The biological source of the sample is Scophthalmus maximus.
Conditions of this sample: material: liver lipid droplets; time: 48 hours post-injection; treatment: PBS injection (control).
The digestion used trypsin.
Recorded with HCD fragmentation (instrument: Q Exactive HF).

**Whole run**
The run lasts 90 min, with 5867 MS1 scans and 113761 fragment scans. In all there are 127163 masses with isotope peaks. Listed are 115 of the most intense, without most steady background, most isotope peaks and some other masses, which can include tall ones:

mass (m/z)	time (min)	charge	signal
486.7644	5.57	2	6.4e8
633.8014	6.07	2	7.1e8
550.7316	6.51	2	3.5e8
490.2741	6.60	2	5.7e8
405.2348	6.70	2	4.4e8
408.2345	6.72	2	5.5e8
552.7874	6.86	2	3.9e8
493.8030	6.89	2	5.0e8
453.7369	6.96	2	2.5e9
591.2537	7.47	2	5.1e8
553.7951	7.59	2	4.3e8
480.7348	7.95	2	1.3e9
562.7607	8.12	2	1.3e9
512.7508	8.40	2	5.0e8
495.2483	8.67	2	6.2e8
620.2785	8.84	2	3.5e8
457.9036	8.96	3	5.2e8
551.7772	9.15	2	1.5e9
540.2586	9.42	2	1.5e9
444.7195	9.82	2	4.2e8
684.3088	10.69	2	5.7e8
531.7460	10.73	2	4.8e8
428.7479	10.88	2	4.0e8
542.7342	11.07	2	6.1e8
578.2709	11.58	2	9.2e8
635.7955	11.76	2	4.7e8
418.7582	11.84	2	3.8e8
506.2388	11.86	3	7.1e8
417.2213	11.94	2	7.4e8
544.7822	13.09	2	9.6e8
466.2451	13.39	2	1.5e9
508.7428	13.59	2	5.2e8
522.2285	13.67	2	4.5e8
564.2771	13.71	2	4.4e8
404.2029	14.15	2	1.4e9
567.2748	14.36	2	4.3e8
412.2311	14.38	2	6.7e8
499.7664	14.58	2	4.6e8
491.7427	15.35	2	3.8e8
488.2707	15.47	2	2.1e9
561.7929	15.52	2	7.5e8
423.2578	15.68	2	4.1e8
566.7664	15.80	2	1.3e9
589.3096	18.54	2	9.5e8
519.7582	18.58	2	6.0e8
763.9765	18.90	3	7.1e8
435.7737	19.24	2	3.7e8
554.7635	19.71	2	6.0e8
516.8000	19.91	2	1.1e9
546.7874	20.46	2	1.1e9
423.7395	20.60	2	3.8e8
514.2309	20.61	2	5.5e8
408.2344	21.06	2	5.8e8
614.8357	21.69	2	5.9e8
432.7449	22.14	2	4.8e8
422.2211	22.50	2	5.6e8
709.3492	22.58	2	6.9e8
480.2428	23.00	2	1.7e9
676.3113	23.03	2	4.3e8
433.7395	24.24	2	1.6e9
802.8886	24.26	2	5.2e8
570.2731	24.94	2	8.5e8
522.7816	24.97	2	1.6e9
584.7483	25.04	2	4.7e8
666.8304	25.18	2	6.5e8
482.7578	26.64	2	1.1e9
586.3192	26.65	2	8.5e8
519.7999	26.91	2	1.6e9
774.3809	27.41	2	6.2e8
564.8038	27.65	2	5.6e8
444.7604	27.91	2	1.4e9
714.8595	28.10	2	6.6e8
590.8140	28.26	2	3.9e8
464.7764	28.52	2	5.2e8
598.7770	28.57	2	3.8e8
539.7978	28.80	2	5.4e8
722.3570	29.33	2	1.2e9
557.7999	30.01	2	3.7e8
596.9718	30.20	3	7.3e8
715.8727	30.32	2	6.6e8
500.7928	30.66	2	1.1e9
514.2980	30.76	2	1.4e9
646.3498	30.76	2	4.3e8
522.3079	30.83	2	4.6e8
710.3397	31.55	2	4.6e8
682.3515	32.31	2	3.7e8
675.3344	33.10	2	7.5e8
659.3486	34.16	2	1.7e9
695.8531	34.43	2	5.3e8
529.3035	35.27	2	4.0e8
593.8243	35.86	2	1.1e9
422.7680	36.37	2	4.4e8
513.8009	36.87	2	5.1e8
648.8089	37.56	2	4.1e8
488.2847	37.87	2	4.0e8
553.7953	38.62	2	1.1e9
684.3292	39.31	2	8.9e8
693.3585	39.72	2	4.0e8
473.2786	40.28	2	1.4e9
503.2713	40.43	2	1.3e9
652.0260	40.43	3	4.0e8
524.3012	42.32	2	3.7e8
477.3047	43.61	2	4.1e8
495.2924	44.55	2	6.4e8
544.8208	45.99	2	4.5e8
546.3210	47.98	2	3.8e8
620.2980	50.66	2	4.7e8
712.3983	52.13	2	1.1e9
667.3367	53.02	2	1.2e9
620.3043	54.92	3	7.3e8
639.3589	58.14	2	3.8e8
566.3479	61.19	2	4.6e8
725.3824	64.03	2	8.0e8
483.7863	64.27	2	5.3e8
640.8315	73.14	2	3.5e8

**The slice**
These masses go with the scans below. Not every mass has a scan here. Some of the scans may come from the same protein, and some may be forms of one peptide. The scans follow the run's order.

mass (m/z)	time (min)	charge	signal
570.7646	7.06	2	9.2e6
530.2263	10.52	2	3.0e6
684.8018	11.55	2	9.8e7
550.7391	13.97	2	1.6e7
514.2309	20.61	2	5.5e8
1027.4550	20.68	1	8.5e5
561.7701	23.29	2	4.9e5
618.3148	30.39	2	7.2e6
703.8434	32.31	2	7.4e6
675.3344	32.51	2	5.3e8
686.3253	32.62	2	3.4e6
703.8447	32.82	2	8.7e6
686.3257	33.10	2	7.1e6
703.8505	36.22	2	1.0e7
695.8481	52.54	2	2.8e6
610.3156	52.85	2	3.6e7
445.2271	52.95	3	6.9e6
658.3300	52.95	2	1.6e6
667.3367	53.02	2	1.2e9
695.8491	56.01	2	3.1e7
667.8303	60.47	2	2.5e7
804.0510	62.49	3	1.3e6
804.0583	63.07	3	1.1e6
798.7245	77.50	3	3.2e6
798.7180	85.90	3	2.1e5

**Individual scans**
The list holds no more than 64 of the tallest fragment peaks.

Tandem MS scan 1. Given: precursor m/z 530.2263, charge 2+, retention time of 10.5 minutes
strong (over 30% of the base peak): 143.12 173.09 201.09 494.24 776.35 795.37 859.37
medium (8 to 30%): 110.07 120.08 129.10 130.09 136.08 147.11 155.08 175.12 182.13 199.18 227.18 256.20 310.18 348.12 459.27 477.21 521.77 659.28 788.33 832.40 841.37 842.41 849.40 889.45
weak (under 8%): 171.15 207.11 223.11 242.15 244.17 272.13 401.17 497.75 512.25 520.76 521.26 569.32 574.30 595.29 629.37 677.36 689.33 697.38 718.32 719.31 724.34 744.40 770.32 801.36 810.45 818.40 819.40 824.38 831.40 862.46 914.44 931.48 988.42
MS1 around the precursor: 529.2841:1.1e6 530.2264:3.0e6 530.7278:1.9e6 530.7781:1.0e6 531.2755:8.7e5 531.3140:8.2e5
Fragment assignments: 147.11 -> y1 +K, 310.18 -> y2 +Y, 512.25 -> y3 +W(ox), 659.28 -> y4 +M(ox), 788.33 -> y5 +E, 859.37 -> y6 +A, 988.42 -> y7 +E, 201.09 -> b2 +AE, 272.13 -> b3 +A, 401.17 -> b4 +E, 129.10 -> y1-H2O, 130.09 -> y1-NH3, 494.24 -> y3-H2O, 595.29 -> y4-CH4SO, 770.32 -> y5-H2O, 795.37 -> y6-CH4SO, 173.09 -> a2, 348.12 -> int. AEM(ox), 136.08 -> imm. Y
Possible peptides:
1. AEAEM(ox)W(ox)YK (fairly confident, 90%)
Protein: Keratin 8 (LOC118316376, A0A8D2ZVV4) (or a close relative)

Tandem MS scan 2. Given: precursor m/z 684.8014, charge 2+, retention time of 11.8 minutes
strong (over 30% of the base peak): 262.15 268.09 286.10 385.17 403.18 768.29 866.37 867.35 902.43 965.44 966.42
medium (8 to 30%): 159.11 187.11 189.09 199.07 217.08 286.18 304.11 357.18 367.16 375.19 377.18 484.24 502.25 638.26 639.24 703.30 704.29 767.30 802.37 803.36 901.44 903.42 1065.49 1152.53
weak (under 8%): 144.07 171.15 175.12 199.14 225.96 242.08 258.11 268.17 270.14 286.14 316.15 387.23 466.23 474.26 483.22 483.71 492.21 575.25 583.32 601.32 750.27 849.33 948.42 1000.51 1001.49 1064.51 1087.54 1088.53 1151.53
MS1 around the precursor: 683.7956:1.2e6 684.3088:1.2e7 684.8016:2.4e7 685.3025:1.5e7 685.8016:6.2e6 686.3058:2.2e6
Fragment assignments: 175.12 -> y1 +R, 262.15 -> y2 +S, 377.18 -> y3 +N(deam), 492.21 -> y4 +D, 639.24 -> y5 +M(ox), 768.29 -> y6 +E, 867.35 -> y7 +V, 966.42 -> y8 +V, 483.71 -> y8++, 1065.49 -> y9 +V, 1152.53 -> y10 +S, 217.08 -> b2 +DT, 304.11 -> b3 +S, 403.18 -> b4 +V, 502.25 -> b5 +V, 601.32 -> b6 +V, 575.25 -> y5-CH4SO, 704.29 -> y6-CH4SO, 750.27 -> y6-H2O, 803.36 -> y7-CH4SO, 902.43 -> y8-CH4SO, 948.42 -> y8-H2O, 1001.49 -> y9-CH4SO, 1088.53 -> y10-CH4SO, 199.07 -> b2-H2O, 286.10 -> b3-H2O, 385.17 -> b4-H2O, 484.24 -> b5-H2O, 583.32 -> b6-H2O, 189.09 -> a2, 375.19 -> a4, 474.26 -> a5, 159.11 -> int. SV-CO, 171.15 -> int. VV-CO, 187.11 -> int. SV, 199.14 -> int. VV, 268.17 -> int. SVV-H2O, 286.18 -> int. SVV, 387.23 -> int. TSVV
Possible peptides:
1. DTSVVVEM(ox)DN(deam)SR (confident, 99%)
Protein: Keratin 8 (LOC118316376, A0A8D2ZVV4) (or a close relative)

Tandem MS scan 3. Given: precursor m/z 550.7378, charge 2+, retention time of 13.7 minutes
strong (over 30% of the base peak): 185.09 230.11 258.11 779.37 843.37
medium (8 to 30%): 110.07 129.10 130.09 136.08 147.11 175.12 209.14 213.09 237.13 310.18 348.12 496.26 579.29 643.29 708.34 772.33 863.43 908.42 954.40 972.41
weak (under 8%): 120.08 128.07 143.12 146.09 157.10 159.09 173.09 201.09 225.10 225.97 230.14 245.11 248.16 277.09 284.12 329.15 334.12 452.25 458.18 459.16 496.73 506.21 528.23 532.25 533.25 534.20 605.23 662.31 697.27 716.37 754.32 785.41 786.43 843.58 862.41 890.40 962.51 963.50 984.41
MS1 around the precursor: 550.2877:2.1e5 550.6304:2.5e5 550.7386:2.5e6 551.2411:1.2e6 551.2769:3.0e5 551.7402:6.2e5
Fragment assignments: 147.11 -> y1 +K, 310.18 -> y2 +Y, 496.26 -> y3 +W, 643.29 -> y4 +M(ox), 772.33 -> y5 +E, 843.37 -> y6 +A, 972.41 -> y7 +E, 258.11 -> b2 +(cam)-AE, 329.15 -> b3 +A, 458.18 -> b4 +E, 605.23 -> b5 +M(ox), 129.10 -> y1-H2O, 130.09 -> y1-NH3, 579.29 -> y4-CH4SO, 754.32 -> y5-H2O, 779.37 -> y6-CH4SO, 908.42 -> y7-CH4SO, 954.40 -> y7-H2O, 230.11 -> a2, 173.09 -> int. EA-CO, 201.09 -> int. EA, 277.09 -> int. EM(ox), 334.12 -> int. M(ox)W, 348.12 -> int. AEM(ox), 534.20 -> int. AEM(ox)W, 136.08 -> imm. Y, 159.09 -> imm. W
Possible peptides:
1. (cam)-AEAEM(ox)WYK (fairly confident, 85%)
Protein: Keratin 8 (LOC118316376, A0A8D2ZVV4) (or a close relative)

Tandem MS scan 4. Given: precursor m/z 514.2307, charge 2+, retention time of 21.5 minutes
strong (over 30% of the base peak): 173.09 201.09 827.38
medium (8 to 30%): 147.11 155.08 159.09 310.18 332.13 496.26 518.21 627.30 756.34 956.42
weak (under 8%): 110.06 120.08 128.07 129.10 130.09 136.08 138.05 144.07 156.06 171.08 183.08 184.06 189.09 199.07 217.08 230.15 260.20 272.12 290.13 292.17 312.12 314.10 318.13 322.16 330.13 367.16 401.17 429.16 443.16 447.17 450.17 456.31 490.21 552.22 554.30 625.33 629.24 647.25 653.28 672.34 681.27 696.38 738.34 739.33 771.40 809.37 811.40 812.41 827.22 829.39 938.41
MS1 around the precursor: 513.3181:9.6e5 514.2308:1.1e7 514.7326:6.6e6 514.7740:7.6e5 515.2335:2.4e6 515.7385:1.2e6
Against scan 1, the neutral mass is about 31.99 Da lighter. The peaks in common include scan 1's b2, b3, b4, y1 and y2. Moved by the same mass: that scan's y4 to 627.30, y5 to 756.34, y6 to 827.38, y7 to 956.42.
Fragment assignments: 147.11 -> y1 +K, 310.18 -> y2 +Y, 496.26 -> y3 +W, 627.30 -> y4 +M, 756.34 -> y5 +E, 827.38 -> y6 +A, 956.42 -> y7 +E, 201.09 -> b2 +AE, 272.12 -> b3 +A, 401.17 -> b4 +E, 129.10 -> y1-H2O, 130.09 -> y1-NH3, 292.17 -> y2-H2O, 738.34 -> y5-H2O, 938.41 -> y7-H2O, 183.08 -> b2-H2O, 173.09 -> a2, 290.13 -> int. MW-CO, 312.12 -> int. EAE-H2O, 318.13 -> int. MW, 330.13 -> int. EAE, 332.13 -> int. AEM, 429.16 -> int. EMW-H2O, 447.17 -> int. EMW, 518.21 -> int. AEMW, 136.08 -> imm. Y, 159.09 -> imm. W
Possible peptides:
1. AEAEMWYK (confident, 99%)
Protein: Keratin 8 (LOC118316376, A0A8D2ZVV4) (or a close relative)

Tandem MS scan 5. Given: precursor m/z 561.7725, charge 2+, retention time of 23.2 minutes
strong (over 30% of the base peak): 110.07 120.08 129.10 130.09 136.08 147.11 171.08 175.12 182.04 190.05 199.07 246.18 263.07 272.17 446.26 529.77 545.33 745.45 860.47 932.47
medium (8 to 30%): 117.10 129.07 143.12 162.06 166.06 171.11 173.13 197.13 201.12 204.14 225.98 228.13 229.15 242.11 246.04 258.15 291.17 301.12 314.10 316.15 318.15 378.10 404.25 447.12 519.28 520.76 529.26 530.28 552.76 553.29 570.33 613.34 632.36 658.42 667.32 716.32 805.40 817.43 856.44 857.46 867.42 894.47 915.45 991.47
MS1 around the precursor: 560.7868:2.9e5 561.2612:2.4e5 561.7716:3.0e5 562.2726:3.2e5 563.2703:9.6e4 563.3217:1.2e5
Fragment assignments: 147.11 -> y1 +K, 246.18 -> y2 +V, 446.26 -> y4 +AE, 545.33 -> y5 +V, 658.42 -> y6 +I, 745.45 -> y7 +S, 860.47 -> y8 +D, 263.07 -> b2 +DM(ox), 378.10 -> b3 +D, 129.10 -> y1-H2O, 130.09 -> y1-NH3, 229.15 -> y2-NH3, 199.07 -> b2-CH4SO, 314.10 -> b3-CH4SO, 447.12 -> b4-H2O, 316.15 -> int. DSI
Possible peptides:
1. DM(ox)DSIVAEVK (confident, 99%)
Protein: Keratin 8 (LOC118316376, A0A8D2ZVV4) (or a close relative)

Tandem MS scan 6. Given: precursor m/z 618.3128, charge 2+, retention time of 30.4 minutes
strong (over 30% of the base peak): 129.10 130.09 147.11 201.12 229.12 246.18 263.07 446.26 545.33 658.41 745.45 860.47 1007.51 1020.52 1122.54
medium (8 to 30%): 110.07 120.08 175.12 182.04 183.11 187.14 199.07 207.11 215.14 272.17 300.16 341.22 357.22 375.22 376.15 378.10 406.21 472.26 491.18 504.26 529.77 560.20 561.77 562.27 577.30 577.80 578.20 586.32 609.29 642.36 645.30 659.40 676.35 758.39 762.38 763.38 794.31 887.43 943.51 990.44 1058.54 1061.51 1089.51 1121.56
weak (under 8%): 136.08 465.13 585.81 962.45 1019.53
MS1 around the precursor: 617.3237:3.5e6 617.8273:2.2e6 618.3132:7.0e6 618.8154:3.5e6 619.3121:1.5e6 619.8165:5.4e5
Relative to scan 5, the neutral mass is about 113.08 Da heavier. The peaks in common include that scan's y1, y2, y4, y5, y6, y7 and y8. Shifted by that mass: scan 5's b2 to 376.15 (b3 here), b3 to 491.18 (b4 here).
Fragment assignments: 147.11 -> y1 +K, 246.18 -> y2 +V, 375.22 -> y3 +E, 446.26 -> y4 +A, 545.33 -> y5 +V, 658.41 -> y6 +I, 745.45 -> y7 +S, 860.47 -> y8 +D, 1007.51 -> y9 +M(ox), 504.26 -> y9++, 1122.54 -> y10 +D, 561.77 -> y10++, 229.12 -> b2 +LD, 376.15 -> b3 +M(ox), 491.18 -> b4 +D, 990.44 -> b9, 1089.51 -> b10 +V, 129.10 -> y1-H2O, 130.09 -> y1-NH3, 357.22 -> y3-H2O, 943.51 -> y9-CH4SO, 472.26 -> y9-CH4SO++, 1058.54 -> y10-CH4SO, 529.77 -> y10-CH4SO++, 560.20 -> b5-H2O, 201.12 -> a2, 962.45 -> a9, 586.32 -> precursor-CH4SO++, 263.07 -> int. DM(ox), 300.16 -> int. VAE, 378.10 -> int. DM(ox)D, 465.13 -> int. DM(ox)DS, 562.27 -> y10++ isotope
Possible peptides:
1. LDM(ox)DSIVAEVK (confident, 99%)
Protein: Keratin 8 (LOC118316376, A0A8D2ZVV4) (or a close relative)

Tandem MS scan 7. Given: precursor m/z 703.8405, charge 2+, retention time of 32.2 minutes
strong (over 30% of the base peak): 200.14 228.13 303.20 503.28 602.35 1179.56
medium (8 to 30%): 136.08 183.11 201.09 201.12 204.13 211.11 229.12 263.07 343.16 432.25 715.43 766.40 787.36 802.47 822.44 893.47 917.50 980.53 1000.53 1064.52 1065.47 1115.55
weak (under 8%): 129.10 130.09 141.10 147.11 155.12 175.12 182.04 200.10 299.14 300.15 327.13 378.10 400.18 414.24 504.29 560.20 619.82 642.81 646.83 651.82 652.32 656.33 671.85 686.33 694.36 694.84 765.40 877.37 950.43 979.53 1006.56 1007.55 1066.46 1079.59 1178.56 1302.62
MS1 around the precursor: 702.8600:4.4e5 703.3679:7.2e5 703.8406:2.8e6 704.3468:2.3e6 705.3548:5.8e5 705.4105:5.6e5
Fragment assignments: nothing assigned
Possible peptides: unidentified

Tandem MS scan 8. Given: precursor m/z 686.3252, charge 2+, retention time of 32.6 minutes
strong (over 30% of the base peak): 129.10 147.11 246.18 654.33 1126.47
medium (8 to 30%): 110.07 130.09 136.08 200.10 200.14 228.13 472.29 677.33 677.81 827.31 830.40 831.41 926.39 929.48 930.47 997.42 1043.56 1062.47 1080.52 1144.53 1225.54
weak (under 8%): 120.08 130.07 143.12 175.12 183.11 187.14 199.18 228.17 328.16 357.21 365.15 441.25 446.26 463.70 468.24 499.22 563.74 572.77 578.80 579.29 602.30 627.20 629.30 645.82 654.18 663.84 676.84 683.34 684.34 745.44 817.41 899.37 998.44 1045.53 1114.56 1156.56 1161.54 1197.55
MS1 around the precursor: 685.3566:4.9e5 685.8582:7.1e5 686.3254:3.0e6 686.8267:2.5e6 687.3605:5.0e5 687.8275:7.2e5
Relative to scan 6, this peptide measures about 136.02 Da heavier. Recurring here: scan 6's y1, y2, y4 and y7. Moved by the same mass: that scan's b4 to 627.20 (b5 here), b9 to 1126.47 (b10 here), b10 to 1225.54 (b11 here).
Fragment assignments: 147.11 -> y1 +K, 246.18 -> y2 +V, 446.26 -> y4 +AE, 745.44 -> y7 +SIV, 1144.53 -> y10 +DM(ox)D(na), 572.77 -> y10++, 629.30 -> y11++ +L, 228.13 -> b2 +NL, 627.20 -> b5 +DM(ox)D(na), 827.31 -> b7 +SI, 926.39 -> b8 +V, 997.42 -> b9 +A, 1126.47 -> b10 +E, 1225.54 -> b11 +V, 129.10 -> y1-H2O, 130.09 -> y1-NH3, 357.21 -> y3-H2O, 1080.52 -> y10-CH4SO, 1062.47 -> b10-CH4SO, 1161.54 -> b11-CH4SO, 200.14 -> a2, 1197.55 -> a11, 654.33 -> precursor-CH4SO++, 677.33 -> precursor-H2O++, 677.81 -> precursor-NH3++
Possible peptides:
1. NLDM(ox)DSIVAEVK plus a sodium ion in place of a proton (+21.982 Da), site not determined (fairly confident, 90%)
Protein: Keratin 8 (LOC118316376, A0A8D2ZVV4) (or a close relative)

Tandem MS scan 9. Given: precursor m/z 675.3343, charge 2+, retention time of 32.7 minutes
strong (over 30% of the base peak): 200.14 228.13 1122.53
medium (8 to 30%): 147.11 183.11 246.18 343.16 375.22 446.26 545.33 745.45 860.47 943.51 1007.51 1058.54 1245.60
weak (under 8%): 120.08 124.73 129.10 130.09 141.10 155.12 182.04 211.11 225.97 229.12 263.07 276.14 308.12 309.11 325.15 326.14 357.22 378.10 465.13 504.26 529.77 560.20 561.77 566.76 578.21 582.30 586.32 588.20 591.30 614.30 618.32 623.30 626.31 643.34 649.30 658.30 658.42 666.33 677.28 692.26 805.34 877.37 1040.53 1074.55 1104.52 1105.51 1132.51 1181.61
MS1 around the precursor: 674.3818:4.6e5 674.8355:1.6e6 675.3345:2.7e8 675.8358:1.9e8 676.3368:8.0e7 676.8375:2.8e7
Against scan 8, the neutral mass is about 21.98 Da lighter. Recurring here: that scan's b2, y1, y2, y4 and y7. Moved by the same mass, divided by the ion's charge: that scan's b7 to 805.34, y10 to 1122.53, y10++ to 561.77, y11++ to 618.32.
Fragment assignments: 147.11 -> y1 +K, 246.18 -> y2 +V, 375.22 -> y3 +E, 446.26 -> y4 +A, 545.33 -> y5 +V, 745.45 -> y7 +SI, 860.47 -> y8 +D, 1007.51 -> y9 +M(ox), 504.26 -> y9++, 1122.53 -> y10 +D, 561.77 -> y10++, 618.32 -> y11++ +L, 228.13 -> b2 +NL, 343.16 -> b3 +D, 692.26 -> b6 +M(ox)DS, 805.34 -> b7 +I, 129.10 -> y1-H2O, 130.09 -> y1-NH3, 357.22 -> y3-H2O, 943.51 -> y9-CH4SO, 1058.54 -> y10-CH4SO, 1104.52 -> y10-H2O, 1105.51 -> y10-NH3, 529.77 -> y10-CH4SO++, 586.32 -> y11-CH4SO++, 211.11 -> b2-NH3, 325.15 -> b3-H2O, 326.14 -> b3-NH3, 588.20 -> b5-NH3, 200.14 -> a2, 643.34 -> precursor-CH4SO++, 666.33 -> precursor-H2O++, 229.12 -> int. LD, 263.07 -> int. DM(ox), 378.10 -> int. DM(ox)D, 465.13 -> int. DM(ox)DS
Possible peptides:
1. NLDM(ox)DSIVAEVK (confident, 99%)
Protein: Keratin 8 (LOC118316376, A0A8D2ZVV4) (or a close relative)

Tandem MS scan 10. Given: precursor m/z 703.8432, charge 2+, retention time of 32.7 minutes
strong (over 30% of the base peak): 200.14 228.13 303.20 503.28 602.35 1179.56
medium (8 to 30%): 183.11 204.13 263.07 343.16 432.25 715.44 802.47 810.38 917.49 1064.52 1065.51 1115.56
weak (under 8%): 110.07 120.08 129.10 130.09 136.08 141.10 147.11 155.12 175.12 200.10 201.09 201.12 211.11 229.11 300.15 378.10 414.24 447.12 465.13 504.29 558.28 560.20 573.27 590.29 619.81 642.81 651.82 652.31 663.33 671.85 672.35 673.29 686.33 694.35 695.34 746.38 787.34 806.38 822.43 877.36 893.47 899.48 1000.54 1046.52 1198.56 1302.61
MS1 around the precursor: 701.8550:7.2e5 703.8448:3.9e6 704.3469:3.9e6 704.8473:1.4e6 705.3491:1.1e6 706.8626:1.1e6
Fragment assignments: 147.11 -> y1 +K, 432.25 -> y3 +E(cam)V, 503.28 -> y4 +A, 602.35 -> y5 +V, 715.44 -> y6 +I, 802.47 -> y7 +S, 917.49 -> y8 +D, 1064.52 -> y9 +M(ox), 1179.56 -> y10 +D, 590.29 -> y10++, 228.13 -> b2 +NL, 343.16 -> b3 +D, 129.10 -> y1-H2O, 130.09 -> y1-NH3, 414.24 -> y3-H2O, 899.48 -> y8-H2O, 1000.54 -> y9-CH4SO, 1046.52 -> y9-H2O, 1115.56 -> y10-CH4SO, 558.28 -> y10-CH4SO++, 211.11 -> b2-NH3, 200.14 -> a2, 671.85 -> precursor-CH4SO++, 183.11 -> int. SI-H2O, 201.12 -> int. SI, 263.07 -> int. DM(ox), 378.10 -> int. DM(ox)D, 465.13 -> int. DM(ox)DS, 672.35 -> precursor-CH4SO++ isotope
Possible peptides:
1. NLDM(ox)DSIVAE(cam)VK (doubtful, 25%)
2. NLDM(ox)DSIVAEVK(cam) (doubtful, 5%)
Same sequence; the site is what is uncertain.
Protein: Keratin 8 (LOC118316376, A0A8D2ZVV4) (or a close relative), if the peptide is right

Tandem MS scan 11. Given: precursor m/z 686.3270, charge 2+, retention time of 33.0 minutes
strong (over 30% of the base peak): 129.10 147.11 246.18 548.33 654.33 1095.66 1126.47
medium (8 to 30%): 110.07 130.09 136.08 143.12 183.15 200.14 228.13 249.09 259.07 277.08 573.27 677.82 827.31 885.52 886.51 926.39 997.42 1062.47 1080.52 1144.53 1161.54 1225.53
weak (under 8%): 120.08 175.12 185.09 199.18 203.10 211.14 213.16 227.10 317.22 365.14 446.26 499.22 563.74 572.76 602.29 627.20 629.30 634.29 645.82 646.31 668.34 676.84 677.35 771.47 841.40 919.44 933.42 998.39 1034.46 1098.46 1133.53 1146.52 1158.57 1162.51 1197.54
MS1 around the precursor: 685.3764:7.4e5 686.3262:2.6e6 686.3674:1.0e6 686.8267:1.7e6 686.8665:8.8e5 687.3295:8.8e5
The same precursor as scan 8 and at about the same time. The peaks in common include scan 8's b10, b11, y1, y2, y4, y10, y10++ and y11++.
Fragment assignments: 147.11 -> y1 +K, 246.18 -> y2 +V, 446.26 -> y4 +AE, 1144.53 -> y10, 572.76 -> y10++, 629.30 -> y11++ +L, 228.13 -> b2 +NL, 627.20 -> b5 +DM(ox)D(na), 827.31 -> b7 +SI, 926.39 -> b8 +V, 997.42 -> b9 +A, 1126.47 -> b10 +E, 1225.53 -> b11 +V, 129.10 -> y1-H2O, 130.09 -> y1-NH3, 1080.52 -> y10-CH4SO, 933.42 -> b9-CH4SO, 1062.47 -> b10-CH4SO, 1161.54 -> b11-CH4SO, 200.14 -> a2, 1197.54 -> a11, 654.33 -> precursor-CH4SO++, 677.82 -> precursor-NH3++
Possible peptides:
1. NLDM(ox)DSIVAEVK with a sodium ion in place of a proton (+21.982 Da); the site is not settled (fairly confident, 90%)
Protein: Keratin 8 (LOC118316376, A0A8D2ZVV4) (or a close relative)

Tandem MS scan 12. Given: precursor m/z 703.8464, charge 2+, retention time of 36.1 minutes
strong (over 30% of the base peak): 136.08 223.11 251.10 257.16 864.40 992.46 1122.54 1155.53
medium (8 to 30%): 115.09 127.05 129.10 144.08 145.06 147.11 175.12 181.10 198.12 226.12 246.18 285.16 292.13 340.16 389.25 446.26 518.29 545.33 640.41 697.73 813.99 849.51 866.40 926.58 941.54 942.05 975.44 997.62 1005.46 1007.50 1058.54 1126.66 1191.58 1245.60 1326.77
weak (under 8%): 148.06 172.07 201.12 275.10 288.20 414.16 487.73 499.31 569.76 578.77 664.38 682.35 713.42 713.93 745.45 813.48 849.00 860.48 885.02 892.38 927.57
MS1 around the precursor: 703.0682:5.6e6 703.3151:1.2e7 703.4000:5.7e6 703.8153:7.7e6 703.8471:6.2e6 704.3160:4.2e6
Compared with scan 9, the neutral mass is about 57.02 Da heavier. The peaks in common include scan 9's y1, y2, y4, y5, y7, y8, y9 and y10. Moved by the same mass: that scan's b2 to 285.16.
Fragment assignments: 147.11 -> y1 +K, 246.18 -> y2 +V, 446.26 -> y4 +AE, 545.33 -> y5 +V, 745.45 -> y7 +SI, 860.48 -> y8 +D, 1007.50 -> y9 +M(ox), 1122.54 -> y10 +D, 172.07 -> b1 +(cam)-N, 285.16 -> b2 +L, 129.10 -> y1-H2O, 1058.54 -> y10-CH4SO, 144.08 -> a1, 257.16 -> a2
Possible peptides:
1. (cam)-NLDM(ox)DSIVAEVK (leaning, 65%)
Protein: Keratin 8 (LOC118316376, A0A8D2ZVV4) (or a close relative), if the peptide is right

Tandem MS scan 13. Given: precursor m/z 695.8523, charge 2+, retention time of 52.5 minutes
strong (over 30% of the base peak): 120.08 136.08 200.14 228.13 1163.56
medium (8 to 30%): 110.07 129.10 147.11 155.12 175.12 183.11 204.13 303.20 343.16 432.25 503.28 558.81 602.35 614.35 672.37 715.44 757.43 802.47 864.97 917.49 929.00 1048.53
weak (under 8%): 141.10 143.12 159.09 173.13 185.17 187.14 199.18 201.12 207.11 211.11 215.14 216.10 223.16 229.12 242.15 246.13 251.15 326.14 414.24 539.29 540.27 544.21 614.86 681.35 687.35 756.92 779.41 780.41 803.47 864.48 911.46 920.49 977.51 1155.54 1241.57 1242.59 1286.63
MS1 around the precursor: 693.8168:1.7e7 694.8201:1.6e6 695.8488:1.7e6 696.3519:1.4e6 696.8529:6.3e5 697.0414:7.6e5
Fragment assignments: 204.13 -> y1 +K(cam), 303.20 -> y2 +V, 432.25 -> y3 +E, 503.28 -> y4 +A, 602.35 -> y5 +V, 802.47 -> y7 +SI, 917.49 -> y8 +D, 1048.53 -> y9 +M, 1163.56 -> y10 +D, 228.13 -> b2 +NL, 343.16 -> b3 +D, 414.24 -> y3-H2O, 211.11 -> b2-NH3, 326.14 -> b3-NH3, 200.14 -> a2, 173.13 -> int. SI-CO, 183.11 -> int. SI-H2O, 201.12 -> int. SI, 229.12 -> int. LD
Possible peptides:
1. NLDMDSIVAEVK(cam) (doubtful, 25%)
2. NLDMDSIVAE(cam)VK (doubtful, 25%)
Same sequence; the site is what is uncertain.
Protein: Keratin 8 (LOC118316376, A0A8D2ZVV4) (or a close relative), if the peptide is right

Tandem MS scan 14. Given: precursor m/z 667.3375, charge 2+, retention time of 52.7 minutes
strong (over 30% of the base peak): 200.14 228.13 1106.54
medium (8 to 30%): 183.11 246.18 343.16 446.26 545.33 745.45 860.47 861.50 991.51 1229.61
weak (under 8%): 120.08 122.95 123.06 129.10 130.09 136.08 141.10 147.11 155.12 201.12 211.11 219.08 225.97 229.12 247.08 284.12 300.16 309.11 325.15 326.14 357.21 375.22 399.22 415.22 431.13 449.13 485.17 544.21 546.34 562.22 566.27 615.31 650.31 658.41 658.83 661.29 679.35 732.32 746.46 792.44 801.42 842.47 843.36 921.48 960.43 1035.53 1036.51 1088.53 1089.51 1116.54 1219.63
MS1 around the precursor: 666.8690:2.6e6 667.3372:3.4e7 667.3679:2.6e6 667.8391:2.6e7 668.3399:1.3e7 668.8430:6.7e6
Relative to scan 9, this peptide measures about 15.99 Da lighter. Shared peaks include scan 9's b3, y1, y2, y3, y4, y5, y7 and y8. Shifted by that mass: scan 9's y9 to 991.51, y10 to 1106.54.
Fragment assignments: 147.11 -> y1 +K, 246.18 -> y2 +V, 375.22 -> y3 +E, 446.26 -> y4 +A, 545.33 -> y5 +V, 658.41 -> y6 +I, 745.45 -> y7 +S, 860.47 -> y8 +D, 991.51 -> y9 +M, 1106.54 -> y10 +D, 1219.63 -> y11 +L, 228.13 -> b2 +NL, 343.16 -> b3 +D, 129.10 -> y1-H2O, 130.09 -> y1-NH3, 357.21 -> y3-H2O, 842.47 -> y8-H2O, 1088.53 -> y10-H2O, 1089.51 -> y10-NH3, 211.11 -> b2-NH3, 325.15 -> b3-H2O, 326.14 -> b3-NH3, 200.14 -> a2, 658.83 -> precursor-NH3++, 183.11 -> int. SI-H2O, 201.12 -> int. SI, 219.08 -> int. DM-CO, 229.12 -> int. LD, 247.08 -> int. DM, 300.16 -> int. VAE, 399.22 -> int. VAEV, 415.22 -> int. DSIV, 449.13 -> int. DMDS
Possible peptides:
1. NLDMDSIVAEVK (confident, 99%)
Protein: Keratin 8 (LOC118316376, A0A8D2ZVV4) (or a close relative)

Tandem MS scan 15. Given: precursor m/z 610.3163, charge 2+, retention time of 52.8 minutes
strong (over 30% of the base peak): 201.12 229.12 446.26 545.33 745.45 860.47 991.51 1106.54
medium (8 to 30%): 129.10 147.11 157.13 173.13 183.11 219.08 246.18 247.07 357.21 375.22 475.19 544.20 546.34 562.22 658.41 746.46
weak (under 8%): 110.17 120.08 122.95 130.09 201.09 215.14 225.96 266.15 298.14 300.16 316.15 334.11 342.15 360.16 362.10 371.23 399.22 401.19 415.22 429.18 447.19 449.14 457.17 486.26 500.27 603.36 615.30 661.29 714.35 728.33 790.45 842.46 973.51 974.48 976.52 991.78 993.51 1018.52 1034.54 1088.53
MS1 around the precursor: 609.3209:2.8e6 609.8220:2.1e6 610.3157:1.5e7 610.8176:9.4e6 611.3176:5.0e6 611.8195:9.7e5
Relative to scan 6, this peptide measures about 15.99 Da lighter. Shared peaks include that scan's y1, y2, y3, y4, y5, y6, y7 and y8. Moved by the same mass: scan 6's b3 to 360.16, b4 to 475.19, y9 to 991.51, y10 to 1106.54.
Fragment assignments: 147.11 -> y1 +K, 246.18 -> y2 +V, 375.22 -> y3 +E, 446.26 -> y4 +A, 545.33 -> y5 +V, 658.41 -> y6 +I, 745.45 -> y7 +S, 860.47 -> y8 +D, 991.51 -> y9 +M, 1106.54 -> y10 +D, 229.12 -> b2 +LD, 360.16 -> b3 +M, 475.19 -> b4 +D, 562.22 -> b5 +S, 129.10 -> y1-H2O, 130.09 -> y1-NH3, 357.21 -> y3-H2O, 842.46 -> y8-H2O, 973.51 -> y9-H2O, 974.48 -> y9-NH3, 1088.53 -> y10-H2O, 342.15 -> b3-H2O, 457.17 -> b4-H2O, 544.20 -> b5-H2O, 201.12 -> a2, 447.19 -> a4, 201.09 -> int. AE, 219.08 -> int. DM-CO, 247.07 -> int. DM, 298.14 -> int. DSI-H2O, 300.16 -> int. VAE, 316.15 -> int. DSI, 334.11 -> int. MDS, 362.10 -> int. DMD, 371.23 -> int. SIVA, 399.22 -> int. VAEV, 415.22 -> int. DSIV, 449.14 -> int. DMDS
Possible peptides:
1. LDMDSIVAEVK (confident, 99%)
Protein: Keratin 8 (LOC118316376, A0A8D2ZVV4) (or a close relative)

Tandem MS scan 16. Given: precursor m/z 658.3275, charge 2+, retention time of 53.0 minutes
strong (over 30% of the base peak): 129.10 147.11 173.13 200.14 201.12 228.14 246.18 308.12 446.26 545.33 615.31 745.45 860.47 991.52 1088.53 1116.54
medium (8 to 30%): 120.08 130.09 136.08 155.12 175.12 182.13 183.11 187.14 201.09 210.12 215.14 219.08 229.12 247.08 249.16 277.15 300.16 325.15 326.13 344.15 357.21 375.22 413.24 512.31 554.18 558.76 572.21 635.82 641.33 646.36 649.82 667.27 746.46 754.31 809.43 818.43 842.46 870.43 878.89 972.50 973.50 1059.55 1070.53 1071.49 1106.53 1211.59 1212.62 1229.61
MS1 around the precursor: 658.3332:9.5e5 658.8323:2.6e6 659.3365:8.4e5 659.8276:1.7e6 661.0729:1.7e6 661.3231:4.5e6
Relative to scan 14, the neutral mass is about 18.02 Da lighter. Recurring here: that scan's y1, y2, y3, y4, y5, y7, y8 and y9. Shifted by that mass: that scan's b3 to 325.15, y10 to 1088.53.
Fragment assignments: 147.11 -> y1 +K, 246.18 -> y2 +V, 375.22 -> y3 +E, 446.26 -> y4 +A, 545.33 -> y5 +V, 745.45 -> y7 +SI, 860.47 -> y8 +D, 991.52 -> y9 +M, 1088.53 -> y10 +D(-h2o), 228.14 -> b2 +NL, 325.15 -> b3 +D(-h2o), 129.10 -> y1-H2O, 130.09 -> y1-NH3, 357.21 -> y3-H2O, 842.46 -> y8-H2O, 973.50 -> y9-H2O, 1070.53 -> y10-H2O, 210.12 -> b2-H2O, 308.12 -> b3-NH3, 754.31 -> b7-NH3, 200.14 -> a2, 649.82 -> precursor-NH3++, 173.13 -> int. SI-CO, 183.11 -> int. SI-H2O, 201.12 -> int. SI, 219.08 -> int. MD-CO, 229.12 -> int. EV, 247.08 -> int. MD, 300.16 -> int. VAE, 413.24 -> int. IVAE
Possible peptides:
1. NLD(-h2o)MDSIVAEVK (fairly confident, 90%)
Protein: Keratin 8 (LOC118316376, A0A8D2ZVV4) (or a close relative)

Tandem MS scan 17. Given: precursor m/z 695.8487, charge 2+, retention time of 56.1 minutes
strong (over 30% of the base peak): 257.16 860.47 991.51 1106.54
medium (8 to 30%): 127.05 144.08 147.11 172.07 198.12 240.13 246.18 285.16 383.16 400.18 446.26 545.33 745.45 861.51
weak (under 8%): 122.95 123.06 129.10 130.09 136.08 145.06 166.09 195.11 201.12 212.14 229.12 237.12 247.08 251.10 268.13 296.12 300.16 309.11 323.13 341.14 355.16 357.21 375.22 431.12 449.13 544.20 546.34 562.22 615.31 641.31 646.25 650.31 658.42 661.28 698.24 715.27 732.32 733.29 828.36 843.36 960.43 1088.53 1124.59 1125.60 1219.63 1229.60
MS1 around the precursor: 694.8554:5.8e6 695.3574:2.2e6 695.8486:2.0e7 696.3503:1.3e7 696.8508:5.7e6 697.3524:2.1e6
Compared with scan 14, the neutral mass is about 57.02 Da heavier. The peaks in common include that scan's y4, y5, y6, y7, y8, y9, y10 and y11. Moved by the same mass: that scan's b2 to 285.16, b3 to 400.18.
Fragment assignments: 147.11 -> y1 +K, 246.18 -> y2 +V, 375.22 -> y3 +E, 446.26 -> y4 +A, 545.33 -> y5 +V, 658.42 -> y6 +I, 745.45 -> y7 +S, 860.47 -> y8 +D, 991.51 -> y9 +M, 1106.54 -> y10 +D, 1219.63 -> y11 +L, 172.07 -> b1 +(cam)-N, 285.16 -> b2 +L, 400.18 -> b3 +D, 646.25 -> b5 +MD, 129.10 -> y1-H2O, 130.09 -> y1-NH3, 357.21 -> y3-H2O, 1088.53 -> y10-H2O, 268.13 -> b2-NH3, 383.16 -> b3-NH3, 715.27 -> b6-H2O, 828.36 -> b7-H2O, 144.08 -> a1, 257.16 -> a2, 201.12 -> int. SI, 229.12 -> int. LD, 247.08 -> int. DM, 300.16 -> int. VAE, 449.13 -> int. DMDS
Possible peptides:
1. (cam)-NLDMDSIVAEVK (leaning, 75%)
Protein: Keratin 8 (LOC118316376, A0A8D2ZVV4) (or a close relative), if the peptide is right

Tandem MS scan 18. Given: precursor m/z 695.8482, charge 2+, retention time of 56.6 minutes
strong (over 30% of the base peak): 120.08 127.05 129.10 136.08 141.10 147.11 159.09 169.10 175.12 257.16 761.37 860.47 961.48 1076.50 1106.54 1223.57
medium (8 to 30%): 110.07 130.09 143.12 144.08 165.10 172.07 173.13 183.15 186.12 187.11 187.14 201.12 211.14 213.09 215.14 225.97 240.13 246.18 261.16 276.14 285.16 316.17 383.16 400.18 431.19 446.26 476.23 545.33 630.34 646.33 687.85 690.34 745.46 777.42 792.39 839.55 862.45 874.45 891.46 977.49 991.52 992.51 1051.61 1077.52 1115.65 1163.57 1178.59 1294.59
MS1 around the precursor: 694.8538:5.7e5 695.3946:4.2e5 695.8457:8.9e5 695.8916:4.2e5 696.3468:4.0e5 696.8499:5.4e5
Relative to scan 14, the neutral mass is about 57.02 Da heavier. Shared peaks include that scan's y1, y2, y4, y5, y7, y8, y9 and y10. Shifted by that mass: scan 14's b2 to 285.16, b3 to 400.18.
Fragment assignments: 147.11 -> y1 +K, 246.18 -> y2 +V, 446.26 -> y4 +AE, 545.33 -> y5 +V, 745.46 -> y7 +SI, 860.47 -> y8 +D, 991.52 -> y9 +M, 1106.54 -> y10 +D, 172.07 -> b1 +(cam)-N, 285.16 -> b2 +L, 400.18 -> b3 +D, 129.10 -> y1-H2O, 130.09 -> y1-NH3, 383.16 -> b3-NH3, 144.08 -> a1, 257.16 -> a2
Possible peptides:
1. (cam)-NLDMDSIVAEVK (fairly confident, 85%)
Protein: Keratin 8 (LOC118316376, A0A8D2ZVV4) (or a close relative)

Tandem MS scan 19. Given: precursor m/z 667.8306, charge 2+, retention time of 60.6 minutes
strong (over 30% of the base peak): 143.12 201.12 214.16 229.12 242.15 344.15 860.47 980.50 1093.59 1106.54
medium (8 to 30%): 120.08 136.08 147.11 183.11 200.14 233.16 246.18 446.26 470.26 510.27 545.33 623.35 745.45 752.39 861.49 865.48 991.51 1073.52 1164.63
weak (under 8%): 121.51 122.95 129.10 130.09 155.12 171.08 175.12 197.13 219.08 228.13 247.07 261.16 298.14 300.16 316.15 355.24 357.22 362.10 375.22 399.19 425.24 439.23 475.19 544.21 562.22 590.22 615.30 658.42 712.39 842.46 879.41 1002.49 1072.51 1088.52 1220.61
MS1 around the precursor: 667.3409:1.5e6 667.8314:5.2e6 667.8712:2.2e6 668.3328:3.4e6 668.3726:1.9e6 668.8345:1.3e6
Compared with scan 14, the neutral mass is about 0.99 Da heavier. Shared peaks include that scan's y3, y4, y5, y6, y7, y8, y9 and y10. Moved by the same mass: that scan's b2 to 229.12, b3 to 344.15.
Fragment assignments: 147.11 -> y1 +K, 246.18 -> y2 +V, 375.22 -> y3 +E, 446.26 -> y4 +A, 545.33 -> y5 +V, 658.42 -> y6 +I, 745.45 -> y7 +S, 860.47 -> y8 +D, 991.51 -> y9 +M, 1106.54 -> y10 +D, 229.12 -> b2 +N(deam)L, 344.15 -> b3 +D, 475.19 -> b4 +M, 590.22 -> b5 +D, 129.10 -> y1-H2O, 130.09 -> y1-NH3, 357.22 -> y3-H2O, 842.46 -> y8-H2O, 1088.52 -> y10-H2O, 201.12 -> a2, 316.15 -> a3, 562.22 -> a5, 219.08 -> int. DM-CO, 247.07 -> int. DM, 300.16 -> int. VAE, 362.10 -> int. DMD
Possible peptides:
1. N(deam)LDMDSIVAEVK (fairly confident, 95%)
Protein: Keratin 8 (LOC118316376, A0A8D2ZVV4) (or a close relative)

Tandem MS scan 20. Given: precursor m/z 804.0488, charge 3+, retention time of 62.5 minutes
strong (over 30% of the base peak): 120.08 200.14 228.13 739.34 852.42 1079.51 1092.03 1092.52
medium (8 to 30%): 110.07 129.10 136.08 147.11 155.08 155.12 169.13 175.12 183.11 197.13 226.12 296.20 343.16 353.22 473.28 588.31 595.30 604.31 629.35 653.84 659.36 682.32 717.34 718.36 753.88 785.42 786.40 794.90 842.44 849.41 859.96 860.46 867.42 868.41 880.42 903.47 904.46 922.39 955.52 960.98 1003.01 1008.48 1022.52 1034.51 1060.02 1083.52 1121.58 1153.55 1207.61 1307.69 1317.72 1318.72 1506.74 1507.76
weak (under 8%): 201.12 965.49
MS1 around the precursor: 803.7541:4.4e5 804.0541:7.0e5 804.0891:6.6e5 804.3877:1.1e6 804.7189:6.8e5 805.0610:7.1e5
Relative to scan 9, the neutral mass is about 1060.47 Da heavier. The peaks in common include that scan's b2 and b3. Shifted by that mass, divided by the ion's charge: scan 9's y1 to 1207.61 (y10 here), y4 to 1506.74 (y13 here), y9++ to 1034.51 (y18++ here), y10++ to 1092.03 (y19++ here).
Fragment assignments: 175.12 -> y1 +R, 473.28 -> y4 +IAN, 588.31 -> y5 +D, 717.34 -> y6 +E, 880.42 -> y7 +Y, 1008.48 -> y8 +Q, 1079.51 -> y9 +A, 1207.61 -> y10 +K, 604.31 -> y10++, 653.84 -> y11++ +V, 718.36 -> y12++ +E, 1506.74 -> y13 +A, 753.88 -> y13++, 859.96 -> y15++ +IV, 903.47 -> y16++ +S, 960.98 -> y17++ +D, 1034.51 -> y18++ +M(ox), 1092.03 -> y19++ +D, 228.13 -> b2 +NL, 343.16 -> b3 +D, 595.30 -> y10-H2O++, 794.90 -> y14-NH3++, 1060.02 -> y19-CH4SO++, 1083.52 -> y19-NH3++, 200.14 -> a2, 183.11 -> int. SI-H2O, 201.12 -> int. SI, 136.08 -> imm. Y, 860.46 -> y15++ isotope
Possible peptides:
1. NLDM(ox)DSIVAEVKAQYEDIANR (fairly confident, 90%)
Protein: Keratin 8 (LOC118316376, A0A8D2ZVV4) (or a close relative)
Probably mixed in: HLEASLSEPGAPVVGILGTGDFSR, charge 3, m/z 803.75; its peaks: 682.32 -> y6, 739.34 -> y7, 852.42 -> y8, 867.42 -> b8, 1022.52 -> y10, 1317.72 -> y13

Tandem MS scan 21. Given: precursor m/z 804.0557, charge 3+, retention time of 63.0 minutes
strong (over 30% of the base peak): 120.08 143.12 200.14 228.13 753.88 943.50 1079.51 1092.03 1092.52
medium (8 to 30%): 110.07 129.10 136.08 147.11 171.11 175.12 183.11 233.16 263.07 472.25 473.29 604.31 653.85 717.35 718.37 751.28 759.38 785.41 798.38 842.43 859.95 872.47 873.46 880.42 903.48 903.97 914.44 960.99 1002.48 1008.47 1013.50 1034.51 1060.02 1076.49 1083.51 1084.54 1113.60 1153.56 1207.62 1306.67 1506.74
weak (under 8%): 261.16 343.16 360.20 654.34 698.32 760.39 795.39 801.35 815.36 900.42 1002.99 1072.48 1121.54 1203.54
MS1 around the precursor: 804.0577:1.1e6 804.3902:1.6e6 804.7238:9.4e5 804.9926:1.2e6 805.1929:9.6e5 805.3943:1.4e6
The same precursor as scan 20. Recurring here: that scan's y12++, y13, y13++, y15++, y16++, y17++, y18++ and y19++.
Fragment assignments: 175.12 -> y1 +R, 360.20 -> y3 +AN, 473.29 -> y4 +I, 717.35 -> y6 +ED, 880.42 -> y7 +Y, 1008.47 -> y8 +Q, 1079.51 -> y9 +A, 1207.62 -> y10 +K, 604.31 -> y10++, 1306.67 -> y11 +V, 653.85 -> y11++, 718.37 -> y12++ +E, 1506.74 -> y13 +A, 753.88 -> y13++, 859.95 -> y15++ +IV, 903.48 -> y16++ +S, 960.99 -> y17++ +D, 1034.51 -> y18++ +M(ox), 1092.03 -> y19++ +D, 228.13 -> b2 +NL, 343.16 -> b3 +D, 1203.54 -> b11, 1060.02 -> y19-CH4SO++, 1083.51 -> y19-NH3++, 200.14 -> a2, 798.38 -> precursor-NH3+++, 143.12 -> int. VA-CO, 171.11 -> int. VA, 263.07 -> int. DM(ox), 136.08 -> imm. Y
Possible peptides:
1. NLDM(ox)DSIVAEVKAQYEDIANR (confident, 99%)
Protein: Keratin 8 (LOC118316376, A0A8D2ZVV4) (or a close relative)

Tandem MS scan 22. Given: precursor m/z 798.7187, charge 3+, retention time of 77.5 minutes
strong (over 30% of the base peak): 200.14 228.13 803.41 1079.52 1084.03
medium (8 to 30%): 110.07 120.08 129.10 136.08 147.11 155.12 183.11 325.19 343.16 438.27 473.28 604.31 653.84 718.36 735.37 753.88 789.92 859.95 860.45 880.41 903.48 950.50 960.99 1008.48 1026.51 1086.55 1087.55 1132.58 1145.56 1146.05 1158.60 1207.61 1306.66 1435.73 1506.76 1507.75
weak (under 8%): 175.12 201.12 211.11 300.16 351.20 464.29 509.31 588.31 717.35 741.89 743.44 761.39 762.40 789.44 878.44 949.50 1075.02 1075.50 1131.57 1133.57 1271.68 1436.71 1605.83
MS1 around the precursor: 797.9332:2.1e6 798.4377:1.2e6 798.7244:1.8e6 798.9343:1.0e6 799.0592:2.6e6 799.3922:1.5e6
Against scan 20, the neutral mass is about 15.99 Da lighter. Recurring here: that scan's y10++, y11++, y12++, y13, y13++, y15++, y16++ and y17++. Shifted by that mass, divided by the ion's charge: scan 20's y18++ to 1026.51, y19++ to 1084.03.
Fragment assignments: 175.12 -> y1 +R, 473.28 -> y4 +IAN, 588.31 -> y5 +D, 717.35 -> y6 +E, 880.41 -> y7 +Y, 1008.48 -> y8 +Q, 1079.52 -> y9 +A, 1207.61 -> y10 +K, 604.31 -> y10++, 1306.66 -> y11 +V, 653.84 -> y11++, 1435.73 -> y12 +E, 718.36 -> y12++, 1506.76 -> y13 +A, 753.88 -> y13++, 1605.83 -> y14 +V, 803.41 -> y14++, 859.95 -> y15++ +I, 903.48 -> y16++ +S, 960.99 -> y17++ +D, 1026.51 -> y18++ +M, 1084.03 -> y19++ +D, 228.13 -> b2 +NL, 343.16 -> b3 +D, 1075.02 -> y19-H2O++, 1075.50 -> y19-NH3++, 1131.57 -> y20-H2O++, 211.11 -> b2-NH3, 200.14 -> a2, 183.11 -> int. SI-H2O, 201.12 -> int. SI, 300.16 -> int. VAE, 136.08 -> imm. Y, 860.45 -> y15++ isotope
Possible peptides:
1. NLDMDSIVAEVKAQYEDIANR (fairly confident, 90%)
Protein: Keratin 8 (LOC118316376, A0A8D2ZVV4) (or a close relative)

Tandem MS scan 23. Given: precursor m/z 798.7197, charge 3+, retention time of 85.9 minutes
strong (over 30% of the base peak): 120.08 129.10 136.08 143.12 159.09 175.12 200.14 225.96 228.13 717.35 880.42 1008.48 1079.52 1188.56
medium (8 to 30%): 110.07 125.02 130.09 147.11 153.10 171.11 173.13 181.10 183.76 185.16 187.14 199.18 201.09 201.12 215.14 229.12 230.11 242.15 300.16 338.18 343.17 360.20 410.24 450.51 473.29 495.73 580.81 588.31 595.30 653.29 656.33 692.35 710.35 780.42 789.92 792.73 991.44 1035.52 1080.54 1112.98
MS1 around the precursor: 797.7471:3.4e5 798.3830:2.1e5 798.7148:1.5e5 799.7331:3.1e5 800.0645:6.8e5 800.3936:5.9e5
Same precursor as scan 22, but 8 min later. Shared peaks include that scan's b3, y1, y4, y5, y6, y7, y8 and y9.
Fragment assignments: 175.12 -> y1 +R, 360.20 -> y3 +AN, 473.29 -> y4 +I, 588.31 -> y5 +D, 717.35 -> y6 +E, 880.42 -> y7 +Y, 1008.48 -> y8 +Q, 1079.52 -> y9 +A, 228.13 -> b2 +NL, 343.17 -> b3 +D, 595.30 -> y10-H2O++, 200.14 -> a2, 792.73 -> precursor-H2O+++, 300.16 -> int. VAE, 136.08 -> imm. Y
Possible peptides:
1. NLDMDSIVAEVKAQYEDIANR (fairly confident, 90%)
Protein: Keratin 8 (LOC118316376, A0A8D2ZVV4) (or a close relative)

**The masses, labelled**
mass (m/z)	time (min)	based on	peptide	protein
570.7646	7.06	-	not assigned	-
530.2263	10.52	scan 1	AEAEM(ox)W(ox)YK	Keratin 8 (A0A8D2ZVV4) (or a close relative)
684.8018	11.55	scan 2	DTSVVVEM(ox)DN(deam)SR	Keratin 8 (A0A8D2ZVV4) (or a close relative)
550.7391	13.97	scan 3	(cam)-AEAEM(ox)WYK	Keratin 8 (A0A8D2ZVV4) (or a close relative)
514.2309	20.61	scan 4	AEAEMWYK	Keratin 8 (A0A8D2ZVV4) (or a close relative)
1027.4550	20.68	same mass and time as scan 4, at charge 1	AEAEMWYK	Keratin 8 (A0A8D2ZVV4) (or a close relative)
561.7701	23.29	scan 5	DM(ox)DSIVAEVK	Keratin 8 (A0A8D2ZVV4) (or a close relative)
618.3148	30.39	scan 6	LDM(ox)DSIVAEVK	Keratin 8 (A0A8D2ZVV4) (or a close relative)
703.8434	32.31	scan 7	not assigned	-
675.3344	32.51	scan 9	NLDM(ox)DSIVAEVK	Keratin 8 (A0A8D2ZVV4) (or a close relative)
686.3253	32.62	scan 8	NLDM(ox)DSIVAEVK plus a sodium ion in place of a proton (+21.982 Da), site not determined	Keratin 8 (A0A8D2ZVV4) (or a close relative)
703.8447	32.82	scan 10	NLDM(ox)DSIVAE(cam)VK (only a guess)	Keratin 8 (A0A8D2ZVV4) (or a close relative), if the peptide is right
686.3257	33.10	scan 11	NLDM(ox)DSIVAEVK with a sodium ion in place of a proton (+21.982 Da) (unlocalised)	Keratin 8 (A0A8D2ZVV4) (or a close relative)
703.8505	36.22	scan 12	(cam)-NLDM(ox)DSIVAEVK (uncertain)	Keratin 8 (A0A8D2ZVV4) (or a close relative), if the peptide is right
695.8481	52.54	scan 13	NLDMDSIVAEVK(cam) (only a guess)	Keratin 8 (A0A8D2ZVV4) (or a close relative), if the peptide is right
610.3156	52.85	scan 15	LDMDSIVAEVK	Keratin 8 (A0A8D2ZVV4) (or a close relative)
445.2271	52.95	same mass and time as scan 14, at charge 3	NLDMDSIVAEVK	Keratin 8 (A0A8D2ZVV4) (or a close relative)
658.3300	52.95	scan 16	NLD(-h2o)MDSIVAEVK	Keratin 8 (A0A8D2ZVV4) (or a close relative)
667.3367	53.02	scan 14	NLDMDSIVAEVK	Keratin 8 (A0A8D2ZVV4) (or a close relative)
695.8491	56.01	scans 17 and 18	(cam)-NLDMDSIVAEVK	Keratin 8 (A0A8D2ZVV4) (or a close relative)
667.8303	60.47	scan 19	N(deam)LDMDSIVAEVK	Keratin 8 (A0A8D2ZVV4) (or a close relative)
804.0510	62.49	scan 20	NLDM(ox)DSIVAEVKAQYEDIANR	Keratin 8 (A0A8D2ZVV4) (or a close relative)
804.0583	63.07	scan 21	NLDM(ox)DSIVAEVKAQYEDIANR	Keratin 8 (A0A8D2ZVV4) (or a close relative)
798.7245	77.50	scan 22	NLDMDSIVAEVKAQYEDIANR	Keratin 8 (A0A8D2ZVV4) (or a close relative)
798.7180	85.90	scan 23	NLDMDSIVAEVKAQYEDIANR	Keratin 8 (A0A8D2ZVV4) (or a close relative)

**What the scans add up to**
- Scans 1, 2, 3, 4, 5, 6, 8, 9, 11, 14, 15, 16, 18, 19, 20, 21, 22 and 23: 6 peptides of Keratin 8 (LOC118316376, A0A8D2ZVV4). These scans cover residues 368-400 and 403-410 of its 639 residues. Scans 10, 12, 13 and 17 may belong here too.